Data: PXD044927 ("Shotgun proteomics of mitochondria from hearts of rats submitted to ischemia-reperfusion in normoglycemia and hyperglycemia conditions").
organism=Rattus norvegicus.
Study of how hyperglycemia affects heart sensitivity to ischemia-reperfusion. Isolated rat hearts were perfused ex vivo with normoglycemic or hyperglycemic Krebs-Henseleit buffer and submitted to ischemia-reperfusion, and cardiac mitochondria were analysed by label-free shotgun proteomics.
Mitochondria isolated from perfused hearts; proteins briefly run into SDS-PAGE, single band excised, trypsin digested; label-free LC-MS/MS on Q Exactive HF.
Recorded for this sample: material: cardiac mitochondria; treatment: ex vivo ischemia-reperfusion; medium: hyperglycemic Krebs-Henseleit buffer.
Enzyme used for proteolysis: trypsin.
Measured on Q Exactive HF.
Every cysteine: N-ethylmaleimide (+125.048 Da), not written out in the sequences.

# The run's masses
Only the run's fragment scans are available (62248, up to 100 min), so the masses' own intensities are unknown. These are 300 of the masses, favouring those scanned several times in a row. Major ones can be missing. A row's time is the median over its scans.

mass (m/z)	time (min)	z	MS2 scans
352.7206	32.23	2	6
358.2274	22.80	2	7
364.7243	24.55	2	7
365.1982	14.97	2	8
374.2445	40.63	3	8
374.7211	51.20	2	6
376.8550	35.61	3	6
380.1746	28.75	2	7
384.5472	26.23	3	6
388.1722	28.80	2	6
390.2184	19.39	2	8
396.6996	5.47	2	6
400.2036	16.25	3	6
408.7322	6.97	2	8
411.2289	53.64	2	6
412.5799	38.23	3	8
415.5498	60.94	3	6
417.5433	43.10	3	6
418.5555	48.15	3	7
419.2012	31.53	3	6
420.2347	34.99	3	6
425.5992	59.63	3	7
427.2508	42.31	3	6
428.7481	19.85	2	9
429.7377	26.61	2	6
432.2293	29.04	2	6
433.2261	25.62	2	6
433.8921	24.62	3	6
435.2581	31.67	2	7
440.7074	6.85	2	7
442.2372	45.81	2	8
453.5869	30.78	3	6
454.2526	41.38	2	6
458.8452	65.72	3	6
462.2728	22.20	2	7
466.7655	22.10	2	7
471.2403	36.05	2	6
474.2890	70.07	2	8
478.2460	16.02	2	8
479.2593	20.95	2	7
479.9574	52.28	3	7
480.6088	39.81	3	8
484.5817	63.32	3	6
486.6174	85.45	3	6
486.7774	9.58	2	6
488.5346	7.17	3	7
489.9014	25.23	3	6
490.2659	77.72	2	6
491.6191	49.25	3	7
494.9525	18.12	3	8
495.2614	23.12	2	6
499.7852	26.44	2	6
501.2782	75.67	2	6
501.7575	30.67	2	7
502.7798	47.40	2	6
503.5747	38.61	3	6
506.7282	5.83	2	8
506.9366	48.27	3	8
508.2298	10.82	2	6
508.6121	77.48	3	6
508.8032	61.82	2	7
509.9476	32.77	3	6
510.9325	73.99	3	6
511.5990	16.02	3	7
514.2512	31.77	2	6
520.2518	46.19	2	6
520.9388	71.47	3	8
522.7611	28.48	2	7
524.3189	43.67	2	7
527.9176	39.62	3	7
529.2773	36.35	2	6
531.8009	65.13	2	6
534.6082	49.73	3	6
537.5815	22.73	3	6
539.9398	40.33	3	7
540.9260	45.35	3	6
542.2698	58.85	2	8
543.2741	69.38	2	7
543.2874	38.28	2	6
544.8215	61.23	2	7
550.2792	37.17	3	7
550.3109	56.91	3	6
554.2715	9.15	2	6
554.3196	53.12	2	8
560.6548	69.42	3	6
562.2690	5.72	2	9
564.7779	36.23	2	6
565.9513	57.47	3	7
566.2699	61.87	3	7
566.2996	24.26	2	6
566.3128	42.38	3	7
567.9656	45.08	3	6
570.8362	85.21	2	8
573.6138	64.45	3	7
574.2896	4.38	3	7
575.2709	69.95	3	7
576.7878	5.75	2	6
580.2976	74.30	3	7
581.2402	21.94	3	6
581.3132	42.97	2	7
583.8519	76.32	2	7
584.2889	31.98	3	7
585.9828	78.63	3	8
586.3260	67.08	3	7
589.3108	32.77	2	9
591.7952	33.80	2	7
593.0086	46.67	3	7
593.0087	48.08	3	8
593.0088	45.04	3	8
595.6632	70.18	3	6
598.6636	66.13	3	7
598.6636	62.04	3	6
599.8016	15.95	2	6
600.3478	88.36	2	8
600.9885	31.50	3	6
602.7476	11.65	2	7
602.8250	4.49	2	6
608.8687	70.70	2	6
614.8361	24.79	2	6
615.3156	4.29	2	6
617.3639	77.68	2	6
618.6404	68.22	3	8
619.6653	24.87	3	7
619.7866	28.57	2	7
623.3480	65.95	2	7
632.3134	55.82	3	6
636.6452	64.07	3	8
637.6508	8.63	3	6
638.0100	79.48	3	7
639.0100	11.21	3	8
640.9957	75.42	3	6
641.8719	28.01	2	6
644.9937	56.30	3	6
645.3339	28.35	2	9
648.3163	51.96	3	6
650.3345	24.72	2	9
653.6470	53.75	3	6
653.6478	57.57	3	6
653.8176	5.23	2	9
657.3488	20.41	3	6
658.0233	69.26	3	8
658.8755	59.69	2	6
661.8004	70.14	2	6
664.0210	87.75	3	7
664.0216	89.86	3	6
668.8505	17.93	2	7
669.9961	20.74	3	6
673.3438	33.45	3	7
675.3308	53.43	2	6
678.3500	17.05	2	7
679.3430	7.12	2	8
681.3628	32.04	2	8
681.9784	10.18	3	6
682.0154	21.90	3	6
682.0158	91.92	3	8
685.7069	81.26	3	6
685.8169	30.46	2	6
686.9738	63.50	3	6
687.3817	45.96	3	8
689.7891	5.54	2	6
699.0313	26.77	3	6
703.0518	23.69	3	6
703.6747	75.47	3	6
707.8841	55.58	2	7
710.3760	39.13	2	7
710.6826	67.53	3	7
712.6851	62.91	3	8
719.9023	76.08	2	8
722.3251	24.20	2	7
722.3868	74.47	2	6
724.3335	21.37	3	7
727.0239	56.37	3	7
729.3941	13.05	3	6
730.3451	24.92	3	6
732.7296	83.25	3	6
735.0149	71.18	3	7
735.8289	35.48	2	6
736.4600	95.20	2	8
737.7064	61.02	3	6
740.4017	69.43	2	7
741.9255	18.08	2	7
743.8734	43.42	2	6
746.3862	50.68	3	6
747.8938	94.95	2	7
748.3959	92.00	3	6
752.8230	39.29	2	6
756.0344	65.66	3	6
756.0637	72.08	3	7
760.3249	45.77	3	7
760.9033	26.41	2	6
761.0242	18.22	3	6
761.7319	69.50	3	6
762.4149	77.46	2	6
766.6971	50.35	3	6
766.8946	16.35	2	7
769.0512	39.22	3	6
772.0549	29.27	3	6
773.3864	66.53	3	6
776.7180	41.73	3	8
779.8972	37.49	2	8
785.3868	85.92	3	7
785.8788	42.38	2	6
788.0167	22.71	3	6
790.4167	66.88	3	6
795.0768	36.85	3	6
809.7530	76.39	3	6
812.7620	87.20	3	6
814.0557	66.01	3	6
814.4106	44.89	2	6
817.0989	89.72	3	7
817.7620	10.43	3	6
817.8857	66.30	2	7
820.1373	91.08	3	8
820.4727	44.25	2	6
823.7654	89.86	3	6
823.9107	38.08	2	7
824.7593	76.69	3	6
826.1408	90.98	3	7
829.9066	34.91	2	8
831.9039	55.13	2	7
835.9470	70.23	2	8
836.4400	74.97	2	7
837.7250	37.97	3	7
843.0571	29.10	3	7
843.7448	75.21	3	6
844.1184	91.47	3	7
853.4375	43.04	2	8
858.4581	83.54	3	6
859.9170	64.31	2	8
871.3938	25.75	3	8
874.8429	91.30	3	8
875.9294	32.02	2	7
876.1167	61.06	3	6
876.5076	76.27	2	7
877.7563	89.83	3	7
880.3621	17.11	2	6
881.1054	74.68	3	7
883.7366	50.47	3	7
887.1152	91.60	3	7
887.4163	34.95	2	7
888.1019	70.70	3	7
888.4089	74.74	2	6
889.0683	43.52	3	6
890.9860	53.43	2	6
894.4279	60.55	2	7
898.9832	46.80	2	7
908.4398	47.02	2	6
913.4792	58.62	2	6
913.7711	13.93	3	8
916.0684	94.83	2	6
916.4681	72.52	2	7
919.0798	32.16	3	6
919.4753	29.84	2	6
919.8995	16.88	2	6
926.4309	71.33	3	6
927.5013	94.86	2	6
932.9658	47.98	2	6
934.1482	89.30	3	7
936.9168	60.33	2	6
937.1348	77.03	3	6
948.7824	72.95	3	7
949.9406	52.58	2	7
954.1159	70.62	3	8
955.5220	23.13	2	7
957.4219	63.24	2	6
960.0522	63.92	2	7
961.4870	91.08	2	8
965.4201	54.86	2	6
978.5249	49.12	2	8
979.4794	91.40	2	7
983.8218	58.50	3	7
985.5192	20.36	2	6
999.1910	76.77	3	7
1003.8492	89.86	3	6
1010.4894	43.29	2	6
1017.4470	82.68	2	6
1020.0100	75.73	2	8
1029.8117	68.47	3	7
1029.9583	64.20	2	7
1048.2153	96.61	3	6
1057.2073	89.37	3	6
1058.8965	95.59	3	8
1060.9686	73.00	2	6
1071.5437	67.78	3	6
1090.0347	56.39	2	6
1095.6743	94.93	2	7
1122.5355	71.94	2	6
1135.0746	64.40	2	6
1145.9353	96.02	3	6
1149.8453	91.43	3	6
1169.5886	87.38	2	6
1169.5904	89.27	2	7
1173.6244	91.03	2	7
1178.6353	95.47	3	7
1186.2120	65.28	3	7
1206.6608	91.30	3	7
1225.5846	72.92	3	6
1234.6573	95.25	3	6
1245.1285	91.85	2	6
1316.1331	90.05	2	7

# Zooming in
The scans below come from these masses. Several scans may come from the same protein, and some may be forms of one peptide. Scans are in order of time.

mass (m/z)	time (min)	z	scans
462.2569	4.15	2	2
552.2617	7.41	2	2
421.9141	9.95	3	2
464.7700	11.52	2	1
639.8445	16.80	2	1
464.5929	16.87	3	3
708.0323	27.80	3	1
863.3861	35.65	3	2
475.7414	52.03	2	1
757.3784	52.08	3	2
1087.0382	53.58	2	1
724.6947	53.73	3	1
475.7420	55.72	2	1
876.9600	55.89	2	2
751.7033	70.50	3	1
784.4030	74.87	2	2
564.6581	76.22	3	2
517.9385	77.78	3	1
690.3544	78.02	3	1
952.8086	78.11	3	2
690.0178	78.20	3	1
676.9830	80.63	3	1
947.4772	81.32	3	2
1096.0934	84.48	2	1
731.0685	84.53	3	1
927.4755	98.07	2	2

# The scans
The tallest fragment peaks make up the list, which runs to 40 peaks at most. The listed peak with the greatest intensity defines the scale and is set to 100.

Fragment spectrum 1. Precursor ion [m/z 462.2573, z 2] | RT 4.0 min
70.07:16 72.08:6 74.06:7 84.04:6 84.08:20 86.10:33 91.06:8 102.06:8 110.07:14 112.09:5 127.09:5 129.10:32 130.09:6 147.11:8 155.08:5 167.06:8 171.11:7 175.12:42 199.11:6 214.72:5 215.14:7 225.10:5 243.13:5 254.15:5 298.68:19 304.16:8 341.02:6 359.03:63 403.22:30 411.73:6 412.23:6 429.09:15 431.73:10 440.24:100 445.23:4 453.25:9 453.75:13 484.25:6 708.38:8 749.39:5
Matches:
* TPERPPAR [almost certain]
Protein: Tripartite motif-containing protein 72 (Trim72, A0JPQ4)
Fragment ions:
| m/z | ion |
|---|---|
| 175.12 | y1 |
| 298.68 | y5++ |
| 411.73 | y7++ |
| 199.11 | b2 |
| 484.25 | b4 |
| 749.39 | b7 |
| 708.38 | y6-NH3 |
| 403.22 | y7-NH3++ |
| 74.06 | a1 |
| 171.11 | a2 |
| 453.25 | p-H2O++ |
| 453.75 | p-NH3++ |
| 70.07 | imm P |
| 84.04 | imm E-H2O |
| 102.06 | imm E |
| 112.09 | imm R-NH3 |
| 412.23 | y7++ isotope |

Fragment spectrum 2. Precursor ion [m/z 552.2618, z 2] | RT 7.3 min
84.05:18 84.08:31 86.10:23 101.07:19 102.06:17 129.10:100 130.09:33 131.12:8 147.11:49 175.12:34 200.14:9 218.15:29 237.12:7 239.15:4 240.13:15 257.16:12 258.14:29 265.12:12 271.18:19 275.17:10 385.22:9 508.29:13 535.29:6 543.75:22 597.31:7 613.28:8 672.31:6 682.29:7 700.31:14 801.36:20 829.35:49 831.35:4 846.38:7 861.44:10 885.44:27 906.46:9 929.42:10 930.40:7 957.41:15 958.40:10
Matches:
* RVECSEQK [almost certain]
Protein: Tripartite motif-containing protein 72 (Trim72, A0JPQ4)
Fragment ions:
| m/z | ion |
|---|---|
| 147.11 | y1 |
| 275.17 | y2 |
| 385.22 | b3 |
| 613.28 | b4 |
| 700.31 | b5 |
| 829.35 | b6 |
| 957.41 | b7 |
| 129.10 | y1-H2O |
| 130.09 | y1-NH3 |
| 257.16 | y2-H2O |
| 258.14 | y2-NH3 |
| 237.12 | y4-H2O++ |
| 239.15 | b2-NH3 |
| 682.29 | b5-H2O |
| 672.31 | a5 |
| 801.36 | a6 |
| 929.42 | a7 |
| 543.75 | p-NH3++ |
| 84.05 | imm E-H2O |
| 84.08 | imm K-NH3 |
| 101.07 | imm Q |
| 102.06 | imm E |

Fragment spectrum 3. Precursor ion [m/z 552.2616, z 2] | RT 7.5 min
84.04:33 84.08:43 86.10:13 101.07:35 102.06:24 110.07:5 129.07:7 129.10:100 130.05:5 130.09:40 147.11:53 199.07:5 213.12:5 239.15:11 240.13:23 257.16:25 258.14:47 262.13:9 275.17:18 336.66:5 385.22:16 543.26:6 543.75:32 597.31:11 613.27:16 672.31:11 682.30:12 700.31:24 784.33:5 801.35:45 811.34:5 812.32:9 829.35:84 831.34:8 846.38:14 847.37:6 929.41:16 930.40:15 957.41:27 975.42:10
Same precursor as scan 2 and at about the same time. Shared peaks include scan 2's b3, b4, b5, b6, b7, y1 and y2.
Matches:
* RVECSEQK [almost certain]
Protein: Tripartite motif-containing protein 72 (Trim72, A0JPQ4)
Fragment ions:
| m/z | ion |
|---|---|
| 147.11 | y1 |
| 275.17 | y2 |
| 385.22 | b3 |
| 613.27 | b4 |
| 700.31 | b5 |
| 829.35 | b6 |
| 957.41 | b7 |
| 129.10 | y1-H2O |
| 130.09 | y1-NH3 |
| 257.16 | y2-H2O |
| 258.14 | y2-NH3 |
| 239.15 | b2-NH3 |
| 811.34 | b6-H2O |
| 812.32 | b6-NH3 |
| 672.31 | a5 |
| 801.35 | a6 |
| 929.41 | a7 |
| 543.26 | p-H2O++ |
| 543.75 | p-NH3++ |
| 84.04 | imm E-H2O |
| 84.08 | imm K-NH3 |
| 101.07 | imm Q |
| 102.06 | imm E |

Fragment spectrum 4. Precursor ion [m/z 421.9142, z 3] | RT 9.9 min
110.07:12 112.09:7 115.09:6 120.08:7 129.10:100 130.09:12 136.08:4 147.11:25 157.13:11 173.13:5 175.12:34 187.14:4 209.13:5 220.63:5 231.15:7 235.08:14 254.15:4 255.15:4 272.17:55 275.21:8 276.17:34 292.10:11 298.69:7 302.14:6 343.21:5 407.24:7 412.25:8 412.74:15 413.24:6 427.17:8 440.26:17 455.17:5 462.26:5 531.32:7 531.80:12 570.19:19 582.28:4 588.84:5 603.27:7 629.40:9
Matches:
* ALRTPERPPAR [almost certain]
Protein: Tripartite motif-containing protein 72 (Trim72, A0JPQ4)
Fragment ions:
| m/z | ion |
|---|---|
| 175.12 | y1 |
| 343.21 | y3 |
| 440.26 | y4 |
| 220.63 | y4++ |
| 298.69 | y5++ |
| 462.26 | y8++ |
| 412.74 | b7++ |
| 531.80 | y9-NH3++ |
| 157.13 | a2 |
| 112.09 | imm R-NH3 |

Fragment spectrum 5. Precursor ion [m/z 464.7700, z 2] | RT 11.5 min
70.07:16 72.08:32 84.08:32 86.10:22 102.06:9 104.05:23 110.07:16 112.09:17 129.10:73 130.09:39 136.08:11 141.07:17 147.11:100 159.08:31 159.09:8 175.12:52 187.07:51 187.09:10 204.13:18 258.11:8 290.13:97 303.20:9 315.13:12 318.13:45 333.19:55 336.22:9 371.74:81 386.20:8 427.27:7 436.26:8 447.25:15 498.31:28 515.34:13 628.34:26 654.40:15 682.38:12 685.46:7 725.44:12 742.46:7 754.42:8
Matches:
* GEAGVALRR [almost certain]
Protein: Tripartite motif-containing protein 72 (Trim72, A0JPQ4)
Fragment ions:
| m/z | ion |
|---|---|
| 175.12 | y1 |
| 515.34 | y4 |
| 336.22 | y6++ |
| 742.46 | y7 |
| 371.74 | y7++ |
| 436.26 | y8++ |
| 187.07 | b2 |
| 258.11 | b3 |
| 315.13 | b4 |
| 754.42 | b8 |
| 427.27 | y3-NH3 |
| 498.31 | y4-NH3 |
| 654.40 | y6-NH3 |
| 725.44 | y7-NH3 |
| 159.08 | a2 |
| 72.08 | imm V |
| 86.10 | imm L/I |
| 102.06 | imm E |
| 112.09 | imm R-NH3 |

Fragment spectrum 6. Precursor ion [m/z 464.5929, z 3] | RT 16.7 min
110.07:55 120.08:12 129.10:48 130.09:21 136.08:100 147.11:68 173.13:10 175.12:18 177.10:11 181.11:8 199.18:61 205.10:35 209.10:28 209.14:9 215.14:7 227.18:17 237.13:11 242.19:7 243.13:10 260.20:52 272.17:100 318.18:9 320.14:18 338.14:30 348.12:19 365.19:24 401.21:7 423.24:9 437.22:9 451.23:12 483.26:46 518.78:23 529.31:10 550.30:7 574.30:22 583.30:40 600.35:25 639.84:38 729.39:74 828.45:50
Matches:
* ILEAHVEAKEPR [almost certain]
Protein: Tripartite motif-containing protein 72 (Trim72, A0JPQ4)
Fragment ions:
| m/z | ion |
|---|---|
| 175.12 | y1 |
| 272.17 | y2 |
| 401.21 | y3 |
| 529.31 | y4 |
| 600.35 | y5 |
| 729.39 | y6 |
| 828.45 | y7 |
| 483.26 | y8++ |
| 518.78 | y9++ |
| 583.30 | y10++ |
| 639.84 | y11++ |
| 227.18 | b2 |
| 574.30 | y10-H2O++ |
| 199.18 | a2 |
| 181.11 | int(AH-CO) |
| 209.10 | int(AH) |
| 209.14 | int(HV-CO) |
| 215.14 | int(LE-CO) |
| 237.13 | int(HV) |
| 243.13 | int(LE) |
| 320.14 | int(EAH-H2O) |
| 338.14 | int(EAH) |
| 437.22 | int(EAHV) |
| 451.23 | int(LEAH) |
| 110.07 | imm H |

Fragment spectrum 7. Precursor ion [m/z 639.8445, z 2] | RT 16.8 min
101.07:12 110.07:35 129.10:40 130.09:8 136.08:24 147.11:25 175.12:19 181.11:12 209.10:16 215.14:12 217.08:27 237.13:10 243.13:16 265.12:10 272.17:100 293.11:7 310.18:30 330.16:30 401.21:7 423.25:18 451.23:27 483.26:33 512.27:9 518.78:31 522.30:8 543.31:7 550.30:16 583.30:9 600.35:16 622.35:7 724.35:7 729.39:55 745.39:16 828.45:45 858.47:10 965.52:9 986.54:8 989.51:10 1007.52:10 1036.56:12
Against scan 6, this peptide measures about 113.08 Da lighter. The peaks in common include scan 6's y2, y3, y5, y6, y7, y8++, y9++ and y10++.
Matches:
* LEAHVEAKEPR [almost certain]
Protein: Tripartite motif-containing protein 72 (Trim72, A0JPQ4)
Fragment ions:
| m/z | ion |
|---|---|
| 175.12 | y1 |
| 272.17 | y2 |
| 401.21 | y3 |
| 600.35 | y5 |
| 729.39 | y6 |
| 828.45 | y7 |
| 965.52 | y8 |
| 483.26 | y8++ |
| 1036.56 | y9 |
| 518.78 | y9++ |
| 583.30 | y10++ |
| 243.13 | b2 |
| 451.23 | b4 |
| 550.30 | b5 |
| 1007.52 | b9 |
| 989.51 | b9-H2O |
| 215.14 | a2 |
| 522.30 | a5 |
| 181.11 | int(AH-CO) |
| 209.10 | int(AH) |
| 237.13 | int(HV) |
| 110.07 | imm H |

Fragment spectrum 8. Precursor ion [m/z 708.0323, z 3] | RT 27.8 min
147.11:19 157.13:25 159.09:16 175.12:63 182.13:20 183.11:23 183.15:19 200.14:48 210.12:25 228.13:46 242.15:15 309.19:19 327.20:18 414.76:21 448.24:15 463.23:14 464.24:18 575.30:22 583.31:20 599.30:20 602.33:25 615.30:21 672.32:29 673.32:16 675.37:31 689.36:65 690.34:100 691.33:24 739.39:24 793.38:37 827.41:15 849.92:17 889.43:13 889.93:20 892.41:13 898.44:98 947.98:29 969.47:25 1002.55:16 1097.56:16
Matches:
* QVVPLTEEEKTEHGVAAER [almost certain]
Protein: Acyl-coenzyme A thioesterase 11 (Acot11, F1LX28)
Fragment ions:
| m/z | ion |
|---|---|
| 175.12 | y1 |
| 602.33 | y6 |
| 739.39 | y7 |
| 969.47 | y9 |
| 1097.56 | y10 |
| 793.38 | y14++ |
| 849.92 | y15++ |
| 898.44 | y16++ |
| 599.30 | y16+++ |
| 947.98 | y17++ |
| 228.13 | b2 |
| 327.20 | b3 |
| 889.43 | y16-H2O++ |
| 889.93 | y16-NH3++ |
| 210.12 | b2-H2O |
| 309.19 | b3-H2O |
| 200.14 | a2 |
| 242.15 | int(VAA) |

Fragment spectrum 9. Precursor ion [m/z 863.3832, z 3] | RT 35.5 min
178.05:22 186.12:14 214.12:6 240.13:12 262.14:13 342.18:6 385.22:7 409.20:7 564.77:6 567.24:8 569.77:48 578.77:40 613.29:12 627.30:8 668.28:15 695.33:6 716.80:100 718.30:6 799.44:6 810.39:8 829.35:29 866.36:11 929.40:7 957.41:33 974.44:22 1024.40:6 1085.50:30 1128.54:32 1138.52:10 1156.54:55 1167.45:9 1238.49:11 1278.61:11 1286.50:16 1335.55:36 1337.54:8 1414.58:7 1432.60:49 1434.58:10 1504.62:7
Relative to scan 2, the neutral mass is about 1484.62 Da heavier. The peaks in common include scan 2's b3, b6 and b7.
Matches:
* RVECSEQKAPPAGEDTCQFDK [almost certain]
Protein: Tripartite motif-containing protein 72 (Trim72, A0JPQ4)
Fragment ions:
| m/z | ion |
|---|---|
| 262.14 | y2 |
| 409.20 | y3 |
| 866.36 | y6 |
| 1167.45 | y9 |
| 1238.49 | y10 |
| 1335.55 | y11 |
| 668.28 | y11++ |
| 1432.60 | y12 |
| 716.80 | y12++ |
| 385.22 | b3 |
| 829.35 | b6 |
| 957.41 | b7 |
| 1085.50 | b8 |
| 1156.54 | b9 |
| 578.77 | b9++ |
| 627.30 | b10++ |
| 1414.58 | y12-H2O |
| 1138.52 | b9-H2O |
| 569.77 | b9-H2O++ |
| 1128.54 | a9 |
| 567.24 | int(PPAGED) |

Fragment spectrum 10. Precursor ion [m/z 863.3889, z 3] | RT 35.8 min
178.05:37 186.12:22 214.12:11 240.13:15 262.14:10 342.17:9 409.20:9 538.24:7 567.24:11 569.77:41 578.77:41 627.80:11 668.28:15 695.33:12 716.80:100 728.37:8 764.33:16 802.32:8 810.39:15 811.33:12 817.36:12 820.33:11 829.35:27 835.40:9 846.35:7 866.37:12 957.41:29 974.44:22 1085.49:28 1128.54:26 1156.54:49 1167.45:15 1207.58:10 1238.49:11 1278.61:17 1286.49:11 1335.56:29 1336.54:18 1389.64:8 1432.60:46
Same precursor as scan 9 and at about the same time. The peaks in common include that scan's y3, y6, y9, y10, y11, y11++, y12 and y12++.
Matches:
* RVECSEQKAPPAGEDTCQFDK [almost certain]
Protein: Tripartite motif-containing protein 72 (Trim72, A0JPQ4)
Fragment ions:
| m/z | ion |
|---|---|
| 262.14 | y2 |
| 409.20 | y3 |
| 866.37 | y6 |
| 1167.45 | y9 |
| 1238.49 | y10 |
| 1335.56 | y11 |
| 668.28 | y11++ |
| 1432.60 | y12 |
| 716.80 | y12++ |
| 829.35 | b6 |
| 957.41 | b7 |
| 1085.49 | b8 |
| 1156.54 | b9 |
| 578.77 | b9++ |
| 811.33 | b6-H2O |
| 569.77 | b9-H2O++ |
| 1128.54 | a9 |
| 567.24 | int(PPAGED) |

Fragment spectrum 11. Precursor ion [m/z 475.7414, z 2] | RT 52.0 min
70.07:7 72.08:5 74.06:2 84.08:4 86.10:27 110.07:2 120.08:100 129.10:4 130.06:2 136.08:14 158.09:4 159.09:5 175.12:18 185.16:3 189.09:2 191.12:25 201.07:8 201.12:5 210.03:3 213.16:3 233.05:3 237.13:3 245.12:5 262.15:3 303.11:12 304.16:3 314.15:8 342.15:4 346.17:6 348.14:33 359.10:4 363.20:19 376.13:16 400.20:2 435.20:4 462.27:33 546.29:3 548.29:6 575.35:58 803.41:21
Matches:
* FCLVTSR [almost certain]
Protein: Tripartite motif-containing protein 72 (Trim72, A0JPQ4)
Fragment ions:
| m/z | ion |
|---|---|
| 175.12 | y1 |
| 262.15 | y2 |
| 363.20 | y3 |
| 462.27 | y4 |
| 575.35 | y5 |
| 803.41 | y6 |
| 376.13 | b2 |
| 158.09 | y1-NH3 |
| 245.12 | y2-NH3 |
| 346.17 | y3-NH3 |
| 348.14 | a2 |
| 185.16 | int(LV-CO) |
| 189.09 | int(TS) |
| 201.12 | int(VT) |
| 213.16 | int(LV) |
| 314.15 | int(CL-CO) |
| 342.15 | int(CL) |
| 72.08 | imm V |
| 74.06 | imm T |
| 86.10 | imm L/I |
| 120.08 | imm F |

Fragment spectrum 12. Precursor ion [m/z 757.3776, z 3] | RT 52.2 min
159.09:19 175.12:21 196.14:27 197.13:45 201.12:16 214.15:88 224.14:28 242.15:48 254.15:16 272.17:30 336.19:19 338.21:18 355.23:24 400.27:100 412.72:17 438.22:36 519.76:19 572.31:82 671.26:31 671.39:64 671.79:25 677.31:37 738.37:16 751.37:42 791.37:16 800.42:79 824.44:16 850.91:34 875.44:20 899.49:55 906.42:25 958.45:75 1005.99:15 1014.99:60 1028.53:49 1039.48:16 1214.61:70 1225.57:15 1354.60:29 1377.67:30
Matches:
* QLLSQGEHYWEVEVGDKPR [almost certain]
Protein: Tripartite motif-containing protein 72 (Trim72, A0JPQ4)
Fragment ions:
| m/z | ion |
|---|---|
| 175.12 | y1 |
| 272.17 | y2 |
| 400.27 | y3 |
| 572.31 | y5 |
| 336.19 | y6++ |
| 800.42 | y7 |
| 899.49 | y8 |
| 1028.53 | y9 |
| 1214.61 | y10 |
| 1377.67 | y11 |
| 850.91 | y14++ |
| 958.45 | y16++ |
| 1014.99 | y17++ |
| 242.15 | b2 |
| 355.23 | b3 |
| 906.42 | y15-NH3++ |
| 1005.99 | y17-H2O++ |
| 224.14 | b2-H2O |
| 338.21 | b3-NH3 |
| 738.37 | b7-H2O |
| 875.44 | b8-H2O |
| 438.22 | b8-H2O++ |
| 1039.48 | b9-NH3 |
| 519.76 | b9-H2O++ |
| 1225.57 | b10-NH3 |
| 1354.60 | b11-NH3 |
| 677.31 | b11-H2O++ |
| 791.37 | b13-H2O++ |
| 214.15 | a2 |
| 751.37 | p-H2O+++ |
| 201.12 | int(LS) |
| 159.09 | imm W |

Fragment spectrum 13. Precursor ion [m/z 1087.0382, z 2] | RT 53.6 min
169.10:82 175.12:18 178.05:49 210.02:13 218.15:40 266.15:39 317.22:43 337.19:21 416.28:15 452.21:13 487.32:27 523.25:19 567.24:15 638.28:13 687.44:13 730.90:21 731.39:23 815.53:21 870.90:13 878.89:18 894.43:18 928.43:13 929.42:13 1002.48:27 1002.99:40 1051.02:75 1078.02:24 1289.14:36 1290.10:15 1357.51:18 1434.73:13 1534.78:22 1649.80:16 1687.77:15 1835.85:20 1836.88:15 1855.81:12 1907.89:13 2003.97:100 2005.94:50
Matches:
* APPAGEDTCQFDKTVAVVAK selected as M+1 [almost certain]
Protein: Tripartite motif-containing protein 72 (Trim72, A0JPQ4)
Fragment ions:
| m/z | ion |
|---|---|
| 218.15 | y2 |
| 317.22 | y3 |
| 416.28 | y4 |
| 487.32 | y5 |
| 687.44 | y7 |
| 815.53 | y8 |
| 1534.78 | y13 |
| 1649.80 | y14 |
| 1835.85 | y16 |
| 2003.97 | y18 |
| 1002.48 | y18++ |
| 1051.02 | y19++ |
| 169.10 | b2 |
| 266.15 | b3 |
| 337.19 | b4 |
| 523.25 | b6 |
| 638.28 | b7 |
| 1357.51 | b12 |
| 878.89 | b16++ |
| 928.43 | b17++ |
| 1078.02 | p-NH3++ |
| 452.21 | int(PPAGE) |
| 567.24 | int(PPAGED) |
| 1002.99 | y18++ isotope |

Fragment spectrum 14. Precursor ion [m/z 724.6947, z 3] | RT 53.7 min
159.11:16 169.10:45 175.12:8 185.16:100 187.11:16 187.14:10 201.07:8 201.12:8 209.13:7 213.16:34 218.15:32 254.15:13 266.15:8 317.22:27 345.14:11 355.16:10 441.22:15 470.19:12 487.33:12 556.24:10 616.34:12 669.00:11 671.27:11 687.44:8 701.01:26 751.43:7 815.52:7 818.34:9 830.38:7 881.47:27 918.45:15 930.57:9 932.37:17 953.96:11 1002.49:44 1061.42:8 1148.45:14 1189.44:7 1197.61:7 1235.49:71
Matches:
* APPAGEDTCQFDKTVAVVAK [highly likely]
Protein: Tripartite motif-containing protein 72 (Trim72, A0JPQ4)
Fragment ions:
| m/z | ion |
|---|---|
| 218.15 | y2 |
| 317.22 | y3 |
| 159.11 | y3++ |
| 487.33 | y5 |
| 687.44 | y7 |
| 930.57 | y9 |
| 918.45 | y16++ |
| 953.96 | y17++ |
| 1002.49 | y18++ |
| 701.01 | y19+++ |
| 169.10 | b2 |
| 266.15 | b3 |
| 201.12 | y2-NH3 |
| 355.16 | int(PAGE) |
| 470.19 | int(PAGED) |

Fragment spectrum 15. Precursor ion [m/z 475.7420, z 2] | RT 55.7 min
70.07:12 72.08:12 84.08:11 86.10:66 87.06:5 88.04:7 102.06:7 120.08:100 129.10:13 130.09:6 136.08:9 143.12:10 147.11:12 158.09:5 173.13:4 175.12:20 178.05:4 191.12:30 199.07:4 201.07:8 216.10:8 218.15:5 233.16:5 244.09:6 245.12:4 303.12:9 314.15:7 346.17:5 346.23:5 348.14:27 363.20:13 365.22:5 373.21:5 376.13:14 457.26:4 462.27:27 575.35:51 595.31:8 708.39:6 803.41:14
Same precursor as scan 11, but 4 min later. The peaks in common include that scan's b2, y1, y3, y4, y5 and y6.
Matches:
* FCLVTSR [almost certain]
Protein: Tripartite motif-containing protein 72 (Trim72, A0JPQ4)
Fragment ions:
| m/z | ion |
|---|---|
| 175.12 | y1 |
| 363.20 | y3 |
| 462.27 | y4 |
| 575.35 | y5 |
| 803.41 | y6 |
| 376.13 | b2 |
| 158.09 | y1-NH3 |
| 245.12 | y2-NH3 |
| 346.17 | y3-NH3 |
| 348.14 | a2 |
| 72.08 | imm V |
| 86.10 | imm L/I |
| 120.08 | imm F |

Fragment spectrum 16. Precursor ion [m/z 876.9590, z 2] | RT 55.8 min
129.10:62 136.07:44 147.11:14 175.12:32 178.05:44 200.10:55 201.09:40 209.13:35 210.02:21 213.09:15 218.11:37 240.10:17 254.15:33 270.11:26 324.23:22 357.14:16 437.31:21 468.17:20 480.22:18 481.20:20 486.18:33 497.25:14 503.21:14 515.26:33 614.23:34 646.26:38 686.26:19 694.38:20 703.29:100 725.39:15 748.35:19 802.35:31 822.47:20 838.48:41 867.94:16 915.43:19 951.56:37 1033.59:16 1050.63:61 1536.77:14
Matches:
* GKNSQPLLLVGPDSEQA [highly likely]
Protein: Tripartite motif-containing protein 72 (Trim72, A0JPQ4)
Fragment ions:
| m/z | ion |
|---|---|
| 218.11 | y2 |
| 646.26 | y6 |
| 703.29 | y7 |
| 802.35 | y8 |
| 915.43 | y9 |
| 515.26 | b5 |
| 725.39 | b7 |
| 838.48 | b8 |
| 951.56 | b9 |
| 1050.63 | b10 |
| 200.10 | y2-H2O |
| 201.09 | y2-NH3 |
| 686.26 | y7-NH3 |
| 497.25 | b5-H2O |
| 1033.59 | b10-NH3 |
| 867.94 | p-H2O++ |
| 213.09 | int(PD) |
| 254.15 | int(VGP) |
| 270.11 | int(GPD) |
| 324.23 | int(PLL) |
| 357.14 | int(GPDS) |
| 437.31 | int(PLLL) |

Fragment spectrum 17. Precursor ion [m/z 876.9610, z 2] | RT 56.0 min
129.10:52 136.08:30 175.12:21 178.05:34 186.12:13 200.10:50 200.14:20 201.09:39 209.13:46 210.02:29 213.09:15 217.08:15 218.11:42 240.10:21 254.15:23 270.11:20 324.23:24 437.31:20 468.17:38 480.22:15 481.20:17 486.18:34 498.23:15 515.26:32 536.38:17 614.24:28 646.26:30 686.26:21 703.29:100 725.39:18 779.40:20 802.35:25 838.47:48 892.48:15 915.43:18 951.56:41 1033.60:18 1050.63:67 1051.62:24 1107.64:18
The same precursor as scan 16 and at about the same time. Recurring here: that scan's b8, b9, b10, y2, y6, y7, y8 and y9.
Matches:
* GKNSQPLLLVGPDSEQA [almost certain]
Protein: Tripartite motif-containing protein 72 (Trim72, A0JPQ4)
Fragment ions:
| m/z | ion |
|---|---|
| 218.11 | y2 |
| 646.26 | y6 |
| 703.29 | y7 |
| 802.35 | y8 |
| 915.43 | y9 |
| 186.12 | b2 |
| 515.26 | b5 |
| 725.39 | b7 |
| 838.47 | b8 |
| 951.56 | b9 |
| 1050.63 | b10 |
| 1107.64 | b11 |
| 200.10 | y2-H2O |
| 201.09 | y2-NH3 |
| 686.26 | y7-NH3 |
| 498.23 | b5-NH3 |
| 1033.60 | b10-NH3 |
| 213.09 | int(PD) |
| 217.08 | int(SE) |
| 254.15 | int(VGP) |
| 270.11 | int(GPD) |
| 324.23 | int(PLL) |
| 437.31 | int(PLLL) |
| 536.38 | int(PLLLV) |

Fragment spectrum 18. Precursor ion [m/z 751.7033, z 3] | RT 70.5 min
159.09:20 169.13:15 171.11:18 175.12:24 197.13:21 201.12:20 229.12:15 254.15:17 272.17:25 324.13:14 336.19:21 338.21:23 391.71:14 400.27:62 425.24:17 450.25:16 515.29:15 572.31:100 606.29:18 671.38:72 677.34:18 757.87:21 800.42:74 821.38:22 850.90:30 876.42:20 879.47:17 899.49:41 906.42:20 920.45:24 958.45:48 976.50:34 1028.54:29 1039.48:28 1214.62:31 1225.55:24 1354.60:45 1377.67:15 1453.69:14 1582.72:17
Compared with scan 12, this peptide measures about 17.02 Da lighter. Shared peaks include that scan's y6++, y7, y8, y9, y10, y11, y14++ and y16++. Moved by the same mass: that scan's b3 to 338.21.
Matches:
* (-17.03)-QLLSQGEHYWEVEVGDKPR [almost certain]
Protein: Tripartite motif-containing protein 72 (Trim72, A0JPQ4)
Fragment ions:
| m/z | ion |
|---|---|
| 175.12 | y1 |
| 272.17 | y2 |
| 400.27 | y3 |
| 515.29 | y4 |
| 572.31 | y5 |
| 671.38 | y6 |
| 336.19 | y6++ |
| 800.42 | y7 |
| 899.49 | y8 |
| 450.25 | y8++ |
| 1028.54 | y9 |
| 1214.62 | y10 |
| 1377.67 | y11 |
| 757.87 | y12++ |
| 850.90 | y14++ |
| 958.45 | y16++ |
| 338.21 | b3 |
| 425.24 | b4 |
| 876.42 | b8 |
| 1039.48 | b9 |
| 1354.60 | b11 |
| 1582.72 | b13 |
| 391.71 | y7-H2O++ |
| 906.42 | y15-NH3++ |
| 197.13 | a2 |
| 201.12 | int(LS) |
| 229.12 | int(EV) |
| 324.13 | int(GEH) |
| 159.09 | imm W |

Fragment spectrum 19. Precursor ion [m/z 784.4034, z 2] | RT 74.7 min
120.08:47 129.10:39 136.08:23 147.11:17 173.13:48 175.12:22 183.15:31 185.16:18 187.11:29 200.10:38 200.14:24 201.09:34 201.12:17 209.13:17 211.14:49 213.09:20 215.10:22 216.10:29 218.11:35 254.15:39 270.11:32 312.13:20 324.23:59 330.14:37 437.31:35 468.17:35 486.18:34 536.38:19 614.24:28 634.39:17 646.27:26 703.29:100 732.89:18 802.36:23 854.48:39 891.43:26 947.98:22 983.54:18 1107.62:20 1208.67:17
Against scan 16, this peptide measures about 185.11 Da lighter. Shared peaks include scan 16's y2, y6, y7 and y8. Moved by the same mass: scan 16's b5 to 330.14 (b3 here).
Matches:
* NSQPLLLVGPDSEQA [highly likely]
Protein: Tripartite motif-containing protein 72 (Trim72, A0JPQ4)
Fragment ions:
| m/z | ion |
|---|---|
| 218.11 | y2 |
| 646.27 | y6 |
| 703.29 | y7 |
| 802.36 | y8 |
| 330.14 | b3 |
| 200.10 | y2-H2O |
| 201.09 | y2-NH3 |
| 254.15 | int(VGP) |
| 270.11 | int(GPD) |
| 324.23 | int(PLL) |
| 437.31 | int(PLLL) |
| 536.38 | int(PLLLV) |

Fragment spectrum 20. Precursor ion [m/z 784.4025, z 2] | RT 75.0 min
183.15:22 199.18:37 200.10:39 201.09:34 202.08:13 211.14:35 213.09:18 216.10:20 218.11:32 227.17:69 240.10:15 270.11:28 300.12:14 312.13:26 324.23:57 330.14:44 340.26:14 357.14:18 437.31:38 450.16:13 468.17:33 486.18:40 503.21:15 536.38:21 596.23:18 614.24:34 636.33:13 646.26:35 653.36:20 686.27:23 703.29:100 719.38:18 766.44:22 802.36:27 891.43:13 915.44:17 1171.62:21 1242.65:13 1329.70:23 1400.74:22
The same precursor as scan 19 and at about the same time. The peaks in common include scan 19's b3, y2, y6, y7 and y8.
Matches:
* NSQPLLLVGPDSEQA [almost certain]
Protein: Tripartite motif-containing protein 72 (Trim72, A0JPQ4)
Fragment ions:
| m/z | ion |
|---|---|
| 218.11 | y2 |
| 646.26 | y6 |
| 703.29 | y7 |
| 802.36 | y8 |
| 915.44 | y9 |
| 202.08 | b2 |
| 330.14 | b3 |
| 653.36 | b6 |
| 766.44 | b7 |
| 200.10 | y2-H2O |
| 201.09 | y2-NH3 |
| 686.27 | y7-NH3 |
| 312.13 | b3-H2O |
| 636.33 | b6-NH3 |
| 270.11 | int(GPD) |
| 300.12 | int(PDS) |
| 324.23 | int(PLL) |
| 340.26 | int(LLL) |
| 357.14 | int(GPDS) |
| 437.31 | int(PLLL) |
| 536.38 | int(PLLLV) |

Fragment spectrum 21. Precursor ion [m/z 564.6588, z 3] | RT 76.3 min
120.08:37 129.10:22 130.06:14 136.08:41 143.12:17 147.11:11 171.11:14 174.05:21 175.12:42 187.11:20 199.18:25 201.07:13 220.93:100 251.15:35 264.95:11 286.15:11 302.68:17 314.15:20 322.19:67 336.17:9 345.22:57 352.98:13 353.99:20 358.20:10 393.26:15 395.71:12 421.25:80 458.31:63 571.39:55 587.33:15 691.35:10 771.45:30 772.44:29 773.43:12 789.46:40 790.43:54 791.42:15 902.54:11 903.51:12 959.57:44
Matches:
* LHAVPSQGLW(+31.99)LLGLR [highly likely]
Protein: Tripartite motif-containing protein 72 (Trim72, A0JPQ4)
Fragment ions:
| m/z | ion |
|---|---|
| 175.12 | y1 |
| 345.22 | y3 |
| 458.31 | y4 |
| 571.39 | y5 |
| 789.46 | y6 |
| 902.54 | y7 |
| 959.57 | y8 |
| 251.15 | b2 |
| 322.19 | b3 |
| 421.25 | b4 |
| 395.71 | b8++ |
| 903.51 | b9 |
| 772.44 | y6-NH3 |
| 587.33 | b6-H2O |
| 358.20 | b7-H2O++ |
| 393.26 | a4 |
| 143.12 | int(AV-CO) |
| 171.11 | int(AV) |

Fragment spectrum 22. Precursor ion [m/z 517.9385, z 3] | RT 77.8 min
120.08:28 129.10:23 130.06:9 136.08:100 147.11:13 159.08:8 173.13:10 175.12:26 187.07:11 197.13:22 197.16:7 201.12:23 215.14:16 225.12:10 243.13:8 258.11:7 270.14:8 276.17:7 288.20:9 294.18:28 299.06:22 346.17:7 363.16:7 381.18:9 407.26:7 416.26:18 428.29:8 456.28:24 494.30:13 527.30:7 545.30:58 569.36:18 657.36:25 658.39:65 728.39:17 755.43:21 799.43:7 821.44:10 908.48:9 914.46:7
Matches:
* ELSSLNSYLEQLR [almost certain]
Protein: Tripartite motif-containing protein 72 (Trim72, A0JPQ4)
Fragment ions:
| m/z | ion |
|---|---|
| 175.12 | y1 |
| 288.20 | y2 |
| 416.26 | y3 |
| 545.30 | y4 |
| 658.39 | y5 |
| 821.44 | y6 |
| 908.48 | y7 |
| 243.13 | b2 |
| 225.12 | b2-H2O |
| 215.14 | a2 |
| 173.13 | int(LS-CO) |
| 201.12 | int(LS) |
| 258.11 | int(EQ) |
| 136.08 | imm Y |
Looks chimeric with: KVDIIADAAYSIFK (3+, m/z 518.62): y1 147.11, y2 294.18, y3 407.26, b4 456.28, b5 569.36, y5 657.36, y6 728.39, b7 755.43, y7 799.43, y8 914.46

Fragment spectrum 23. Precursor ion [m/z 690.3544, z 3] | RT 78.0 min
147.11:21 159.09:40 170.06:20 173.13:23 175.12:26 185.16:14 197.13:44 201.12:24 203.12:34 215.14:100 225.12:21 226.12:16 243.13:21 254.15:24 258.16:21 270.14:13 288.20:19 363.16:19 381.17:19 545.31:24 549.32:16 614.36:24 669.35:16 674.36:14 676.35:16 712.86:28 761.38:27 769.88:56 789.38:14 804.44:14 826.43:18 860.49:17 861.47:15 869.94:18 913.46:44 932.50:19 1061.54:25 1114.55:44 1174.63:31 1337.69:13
Matches:
* ELSSLNSYLEQLRQMEK selected as M+1 [almost certain]
Protein: Tripartite motif-containing protein 72 (Trim72, A0JPQ4)
Fragment ions:
| m/z | ion |
|---|---|
| 147.11 | y1 |
| 804.44 | y6 |
| 932.50 | y7 |
| 1061.54 | y8 |
| 1174.63 | y9 |
| 1337.69 | y10 |
| 669.35 | y10++ |
| 712.86 | y11++ |
| 769.88 | y12++ |
| 826.43 | y13++ |
| 869.94 | y14++ |
| 913.46 | y15++ |
| 243.13 | b2 |
| 225.12 | b2-H2O |
| 215.14 | a2 |
| 173.13 | int(LS-CO) |
| 201.12 | int(LS) |

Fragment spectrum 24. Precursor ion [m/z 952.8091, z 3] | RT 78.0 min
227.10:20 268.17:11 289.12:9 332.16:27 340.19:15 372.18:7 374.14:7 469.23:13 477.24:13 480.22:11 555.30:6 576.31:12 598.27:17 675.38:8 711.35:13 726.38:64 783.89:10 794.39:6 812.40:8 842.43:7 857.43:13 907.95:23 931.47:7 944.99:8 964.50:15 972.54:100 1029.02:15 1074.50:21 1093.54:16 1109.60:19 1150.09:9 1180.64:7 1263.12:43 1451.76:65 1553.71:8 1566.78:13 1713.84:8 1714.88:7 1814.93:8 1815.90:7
Matches:
* ALM(+15.99)PELEELTFDPSSAHPSLVVSASGR [almost certain]
Protein: Tripartite motif-containing protein 72 (Trim72, A0JPQ4)
Fragment ions:
| m/z | ion |
|---|---|
| 477.24 | y5 |
| 576.31 | y6 |
| 675.38 | y7 |
| 972.54 | y10 |
| 1109.60 | y11 |
| 555.30 | y11++ |
| 1180.64 | y12 |
| 1451.76 | y15 |
| 726.38 | y15++ |
| 1566.78 | y16 |
| 783.89 | y16++ |
| 1713.84 | y17 |
| 857.43 | y17++ |
| 907.95 | y18++ |
| 964.50 | y19++ |
| 1029.02 | y20++ |
| 1093.54 | y21++ |
| 1150.09 | y22++ |
| 1263.12 | y24++ |
| 332.16 | b3 |
| 268.17 | b3-CH4SO |
| 931.47 | p-CH4SO+++ |
| 227.10 | int(PE) |
| 340.19 | int(PEL) |
| 372.18 | int(ELE) |
| 374.14 | int(M(+15.99)PE) |
| 469.23 | int(PELE) |
| 480.22 | int(PSSAH) |
| 598.27 | int(PELEE) |
| 711.35 | int(PELEEL) |

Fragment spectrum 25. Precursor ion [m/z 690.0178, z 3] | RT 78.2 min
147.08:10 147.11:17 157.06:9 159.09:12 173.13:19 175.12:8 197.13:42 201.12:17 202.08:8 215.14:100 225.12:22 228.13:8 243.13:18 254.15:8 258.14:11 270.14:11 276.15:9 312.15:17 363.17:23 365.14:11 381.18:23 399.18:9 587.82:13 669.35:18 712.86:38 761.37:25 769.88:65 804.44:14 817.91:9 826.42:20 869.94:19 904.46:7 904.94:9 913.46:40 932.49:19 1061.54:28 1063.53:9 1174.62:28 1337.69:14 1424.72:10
Relative to scan 22, the neutral mass is about 516.24 Da heavier. The peaks in common include that scan's b2. Moved by the same mass: scan 22's y2 to 804.44 (y6 here), y3 to 932.49 (y7 here), y4 to 1061.54 (y8 here), y5 to 1174.62 (y9 here), y6 to 1337.69 (y10 here).
Matches:
* ELSSLNSYLEQLRQMEK [almost certain]
Protein: Tripartite motif-containing protein 72 (Trim72, A0JPQ4)
Fragment ions:
| m/z | ion |
|---|---|
| 147.11 | y1 |
| 276.15 | y2 |
| 804.44 | y6 |
| 932.49 | y7 |
| 1061.54 | y8 |
| 1174.62 | y9 |
| 587.82 | y9++ |
| 1337.69 | y10 |
| 669.35 | y10++ |
| 1424.72 | y11 |
| 712.86 | y11++ |
| 769.88 | y12++ |
| 826.42 | y13++ |
| 869.94 | y14++ |
| 913.46 | y15++ |
| 243.13 | b2 |
| 258.14 | y2-H2O |
| 761.37 | y12-NH3++ |
| 817.91 | y13-NH3++ |
| 904.46 | y15-H2O++ |
| 904.94 | y15-NH3++ |
| 225.12 | b2-H2O |
| 312.15 | b3-H2O |
| 399.18 | b4-H2O |
| 215.14 | a2 |
| 173.13 | int(LS-CO) |
| 201.12 | int(LS) |
| 202.08 | int(NS) |
| 228.13 | int(LN) |
| 365.14 | int(NSY) |

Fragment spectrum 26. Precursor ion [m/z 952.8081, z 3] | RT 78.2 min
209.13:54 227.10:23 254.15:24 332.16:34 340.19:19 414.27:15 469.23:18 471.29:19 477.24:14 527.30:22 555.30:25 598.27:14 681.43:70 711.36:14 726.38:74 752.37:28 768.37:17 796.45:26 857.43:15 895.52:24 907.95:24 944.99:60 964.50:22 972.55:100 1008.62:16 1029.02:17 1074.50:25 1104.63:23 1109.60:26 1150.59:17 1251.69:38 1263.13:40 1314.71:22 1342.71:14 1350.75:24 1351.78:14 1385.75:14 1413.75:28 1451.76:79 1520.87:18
Same precursor as scan 24 and at about the same time. The peaks in common include scan 24's y11, y15, y15++, y17++, y18++, y19++, y20++ and y24++.
Matches:
* ALM(+15.99)PELEELTFDPSSAHPSLVVSASGR [highly likely]
Protein: Tripartite motif-containing protein 72 (Trim72, A0JPQ4)
Fragment ions:
| m/z | ion |
|---|---|
| 477.24 | y5 |
| 972.55 | y10 |
| 1109.60 | y11 |
| 1451.76 | y15 |
| 726.38 | y15++ |
| 857.43 | y17++ |
| 907.95 | y18++ |
| 964.50 | y19++ |
| 1029.02 | y20++ |
| 1263.13 | y24++ |
| 332.16 | b3 |
| 227.10 | int(PE) |
| 340.19 | int(PEL) |
| 469.23 | int(PELE) |
| 598.27 | int(PELEE) |
| 711.36 | int(PELEEL) |

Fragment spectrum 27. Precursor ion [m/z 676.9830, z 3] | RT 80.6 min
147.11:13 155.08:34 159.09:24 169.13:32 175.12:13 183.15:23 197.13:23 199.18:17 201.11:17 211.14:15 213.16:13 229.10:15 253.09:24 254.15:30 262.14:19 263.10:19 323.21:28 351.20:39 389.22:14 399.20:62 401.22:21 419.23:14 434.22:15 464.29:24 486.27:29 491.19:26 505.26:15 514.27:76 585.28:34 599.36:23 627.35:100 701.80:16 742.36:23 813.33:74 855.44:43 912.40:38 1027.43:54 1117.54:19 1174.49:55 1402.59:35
Matches:
* LPGPVYPMFDVCWHDK [almost certain]
Protein: Tripartite motif-containing protein 72 (Trim72, A0JPQ4)
Fragment ions:
| m/z | ion |
|---|---|
| 147.11 | y1 |
| 262.14 | y2 |
| 399.20 | y3 |
| 585.28 | y4 |
| 813.33 | y5 |
| 912.40 | y6 |
| 1027.43 | y7 |
| 1174.49 | y8 |
| 1402.59 | y10 |
| 701.80 | y10++ |
| 211.14 | b2 |
| 464.29 | b5 |
| 627.35 | b6 |
| 855.44 | b8 |
| 1117.54 | b10 |
| 183.15 | a2 |
| 599.36 | a6 |
| 155.08 | int(PG) |
| 169.13 | int(PV-CO) |
| 197.13 | int(PV) |
| 201.11 | int(PM-CO) |
| 229.10 | int(PM) |
| 253.09 | int(HD) |
| 254.15 | int(GPV) |
| 263.10 | int(FD) |
| 351.20 | int(PGPV) |
| 491.19 | int(PMFD) |
| 514.27 | int(PGPVY) |
| 159.09 | imm W |

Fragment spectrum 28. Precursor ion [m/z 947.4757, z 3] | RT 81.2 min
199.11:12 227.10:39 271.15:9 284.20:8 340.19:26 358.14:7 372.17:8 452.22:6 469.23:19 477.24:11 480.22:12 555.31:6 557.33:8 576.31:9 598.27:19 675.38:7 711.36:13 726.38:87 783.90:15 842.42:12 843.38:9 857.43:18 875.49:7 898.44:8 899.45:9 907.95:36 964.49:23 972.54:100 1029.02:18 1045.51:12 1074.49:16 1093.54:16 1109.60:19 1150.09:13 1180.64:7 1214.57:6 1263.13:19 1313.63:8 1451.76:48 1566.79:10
Compared with scan 26, this peptide measures about 16.00 Da lighter. Shared peaks include scan 26's y11, y15, y15++, y17++, y18++, y19++, y20++ and y24++.
Matches:
* ALMPELEELTFDPSSAHPSLVVSASGR [almost certain]
Protein: Tripartite motif-containing protein 72 (Trim72, A0JPQ4)
Fragment ions:
| m/z | ion |
|---|---|
| 477.24 | y5 |
| 576.31 | y6 |
| 675.38 | y7 |
| 875.49 | y9 |
| 972.54 | y10 |
| 1109.60 | y11 |
| 555.31 | y11++ |
| 1180.64 | y12 |
| 1451.76 | y15 |
| 726.38 | y15++ |
| 1566.79 | y16 |
| 783.90 | y16++ |
| 857.43 | y17++ |
| 907.95 | y18++ |
| 964.49 | y19++ |
| 1029.02 | y20++ |
| 1093.54 | y21++ |
| 1150.09 | y22++ |
| 1263.13 | y24++ |
| 842.42 | y24+++ |
| 899.45 | y18-NH3++ |
| 199.11 | int(PE-CO) |
| 227.10 | int(PE) |
| 340.19 | int(PEL) |
| 358.14 | int(MPE) |
| 372.17 | int(ELE) |
| 469.23 | int(PELE) |
| 480.22 | int(PSSAH) |
| 598.27 | int(PELEE) |
| 711.36 | int(PELEEL) |

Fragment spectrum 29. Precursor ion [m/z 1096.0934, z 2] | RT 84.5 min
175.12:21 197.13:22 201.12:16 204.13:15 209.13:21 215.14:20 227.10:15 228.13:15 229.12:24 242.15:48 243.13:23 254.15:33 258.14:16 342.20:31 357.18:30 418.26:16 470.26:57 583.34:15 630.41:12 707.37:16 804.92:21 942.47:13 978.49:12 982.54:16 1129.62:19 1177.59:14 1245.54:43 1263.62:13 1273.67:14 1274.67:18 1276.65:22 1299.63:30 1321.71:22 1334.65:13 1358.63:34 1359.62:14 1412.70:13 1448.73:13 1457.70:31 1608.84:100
Matches:
* LDIQLPVISDDFKFQVWK [highly likely]
Protein: Tripartite motif-containing protein 72 (Trim72, A0JPQ4)
Fragment ions:
| m/z | ion |
|---|---|
| 707.37 | y5 |
| 982.54 | y7 |
| 1299.63 | y10 |
| 1412.70 | y11 |
| 1608.84 | y13 |
| 804.92 | y13++ |
| 229.12 | b2 |
| 342.20 | b3 |
| 470.26 | b4 |
| 583.34 | b5 |
| 201.12 | a2 |
| 357.18 | int(DIQ) |

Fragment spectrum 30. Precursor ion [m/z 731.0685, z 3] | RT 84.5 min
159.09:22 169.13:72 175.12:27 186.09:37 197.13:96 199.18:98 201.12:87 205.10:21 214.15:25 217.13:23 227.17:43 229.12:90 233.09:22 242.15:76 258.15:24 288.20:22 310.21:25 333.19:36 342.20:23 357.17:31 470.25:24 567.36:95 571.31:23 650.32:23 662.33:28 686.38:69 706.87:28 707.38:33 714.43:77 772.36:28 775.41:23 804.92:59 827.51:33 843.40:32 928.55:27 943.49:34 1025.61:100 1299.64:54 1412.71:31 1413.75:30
Same neutral mass as scan 29, at another charge and at about the same time. The peaks in common include scan 29's b2, b3, y5, y10, y11 and y13++.
Matches:
* LDIQLPVISDDFKFQVWK [highly likely]
Protein: Tripartite motif-containing protein 72 (Trim72, A0JPQ4)
Fragment ions:
| m/z | ion |
|---|---|
| 333.19 | y2 |
| 707.38 | y5 |
| 1299.64 | y10 |
| 650.32 | y10++ |
| 1412.71 | y11 |
| 706.87 | y11++ |
| 804.92 | y13++ |
| 229.12 | b2 |
| 342.20 | b3 |
| 201.12 | a2 |
| 310.21 | int(LPV) |
| 357.17 | int(DIQ) |
| 159.09 | imm W |

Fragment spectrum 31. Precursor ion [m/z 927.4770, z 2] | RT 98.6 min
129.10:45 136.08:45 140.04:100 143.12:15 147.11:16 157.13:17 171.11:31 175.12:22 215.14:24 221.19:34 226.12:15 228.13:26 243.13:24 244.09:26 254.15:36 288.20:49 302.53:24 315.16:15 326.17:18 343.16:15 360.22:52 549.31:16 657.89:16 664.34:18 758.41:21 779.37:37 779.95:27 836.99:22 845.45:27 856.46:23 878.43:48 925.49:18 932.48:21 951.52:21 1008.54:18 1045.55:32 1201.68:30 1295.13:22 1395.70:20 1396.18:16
Matches: not identified

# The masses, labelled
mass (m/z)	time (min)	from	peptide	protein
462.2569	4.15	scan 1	TPERPPAR	Trim72
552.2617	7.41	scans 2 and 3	RVECSEQK	Trim72
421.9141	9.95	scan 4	ALRTPERPPAR	Trim72
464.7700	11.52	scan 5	GEAGVALRR	Trim72
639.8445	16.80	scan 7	LEAHVEAKEPR	Trim72
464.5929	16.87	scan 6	ILEAHVEAKEPR	Trim72
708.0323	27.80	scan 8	QVVPLTEEEKTEHGVAAER	Acot11
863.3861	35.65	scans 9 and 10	RVECSEQKAPPAGEDTCQFDK	Trim72
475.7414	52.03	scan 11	FCLVTSR	Trim72
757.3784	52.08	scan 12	QLLSQGEHYWEVEVGDKPR	Trim72
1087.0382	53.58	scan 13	APPAGEDTCQFDKTVAVVAK selected as M+1	Trim72
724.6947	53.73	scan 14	APPAGEDTCQFDKTVAVVAK	Trim72
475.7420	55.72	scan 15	FCLVTSR	Trim72
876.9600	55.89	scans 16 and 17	GKNSQPLLLVGPDSEQA	Trim72
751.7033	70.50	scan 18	(-17.03)-QLLSQGEHYWEVEVGDKPR	Trim72
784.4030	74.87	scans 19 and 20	NSQPLLLVGPDSEQA	Trim72
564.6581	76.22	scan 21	LHAVPSQGLW(+31.99)LLGLR	Trim72
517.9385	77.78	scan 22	ELSSLNSYLEQLR	Trim72
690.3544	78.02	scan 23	ELSSLNSYLEQLRQMEK selected as M+1	Trim72
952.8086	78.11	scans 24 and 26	ALM(+15.99)PELEELTFDPSSAHPSLVVSASGR	Trim72
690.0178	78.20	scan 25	ELSSLNSYLEQLRQMEK	Trim72
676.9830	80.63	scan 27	LPGPVYPMFDVCWHDK	Trim72
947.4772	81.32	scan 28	ALMPELEELTFDPSSAHPSLVVSASGR	Trim72
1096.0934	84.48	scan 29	LDIQLPVISDDFKFQVWK	Trim72
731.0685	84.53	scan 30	LDIQLPVISDDFKFQVWK	Trim72
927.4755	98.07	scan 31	unassigned	-

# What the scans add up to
- Scans 1, 2, 3, 4, 5, 6, 7, 9, 10, 11, 12, 13, 14, 15, 16, 17, 18, 19, 20, 21, 22, 23, 24, 25, 26, 27, 28, 29 and 30: 18 peptides of Tripartite motif-containing protein 72 (Trim72, A0JPQ4). These scans cover residues 199-224, 241-247, 261-278, 283-356, 372-386, 390-412 and 445-477 of its 477 residues.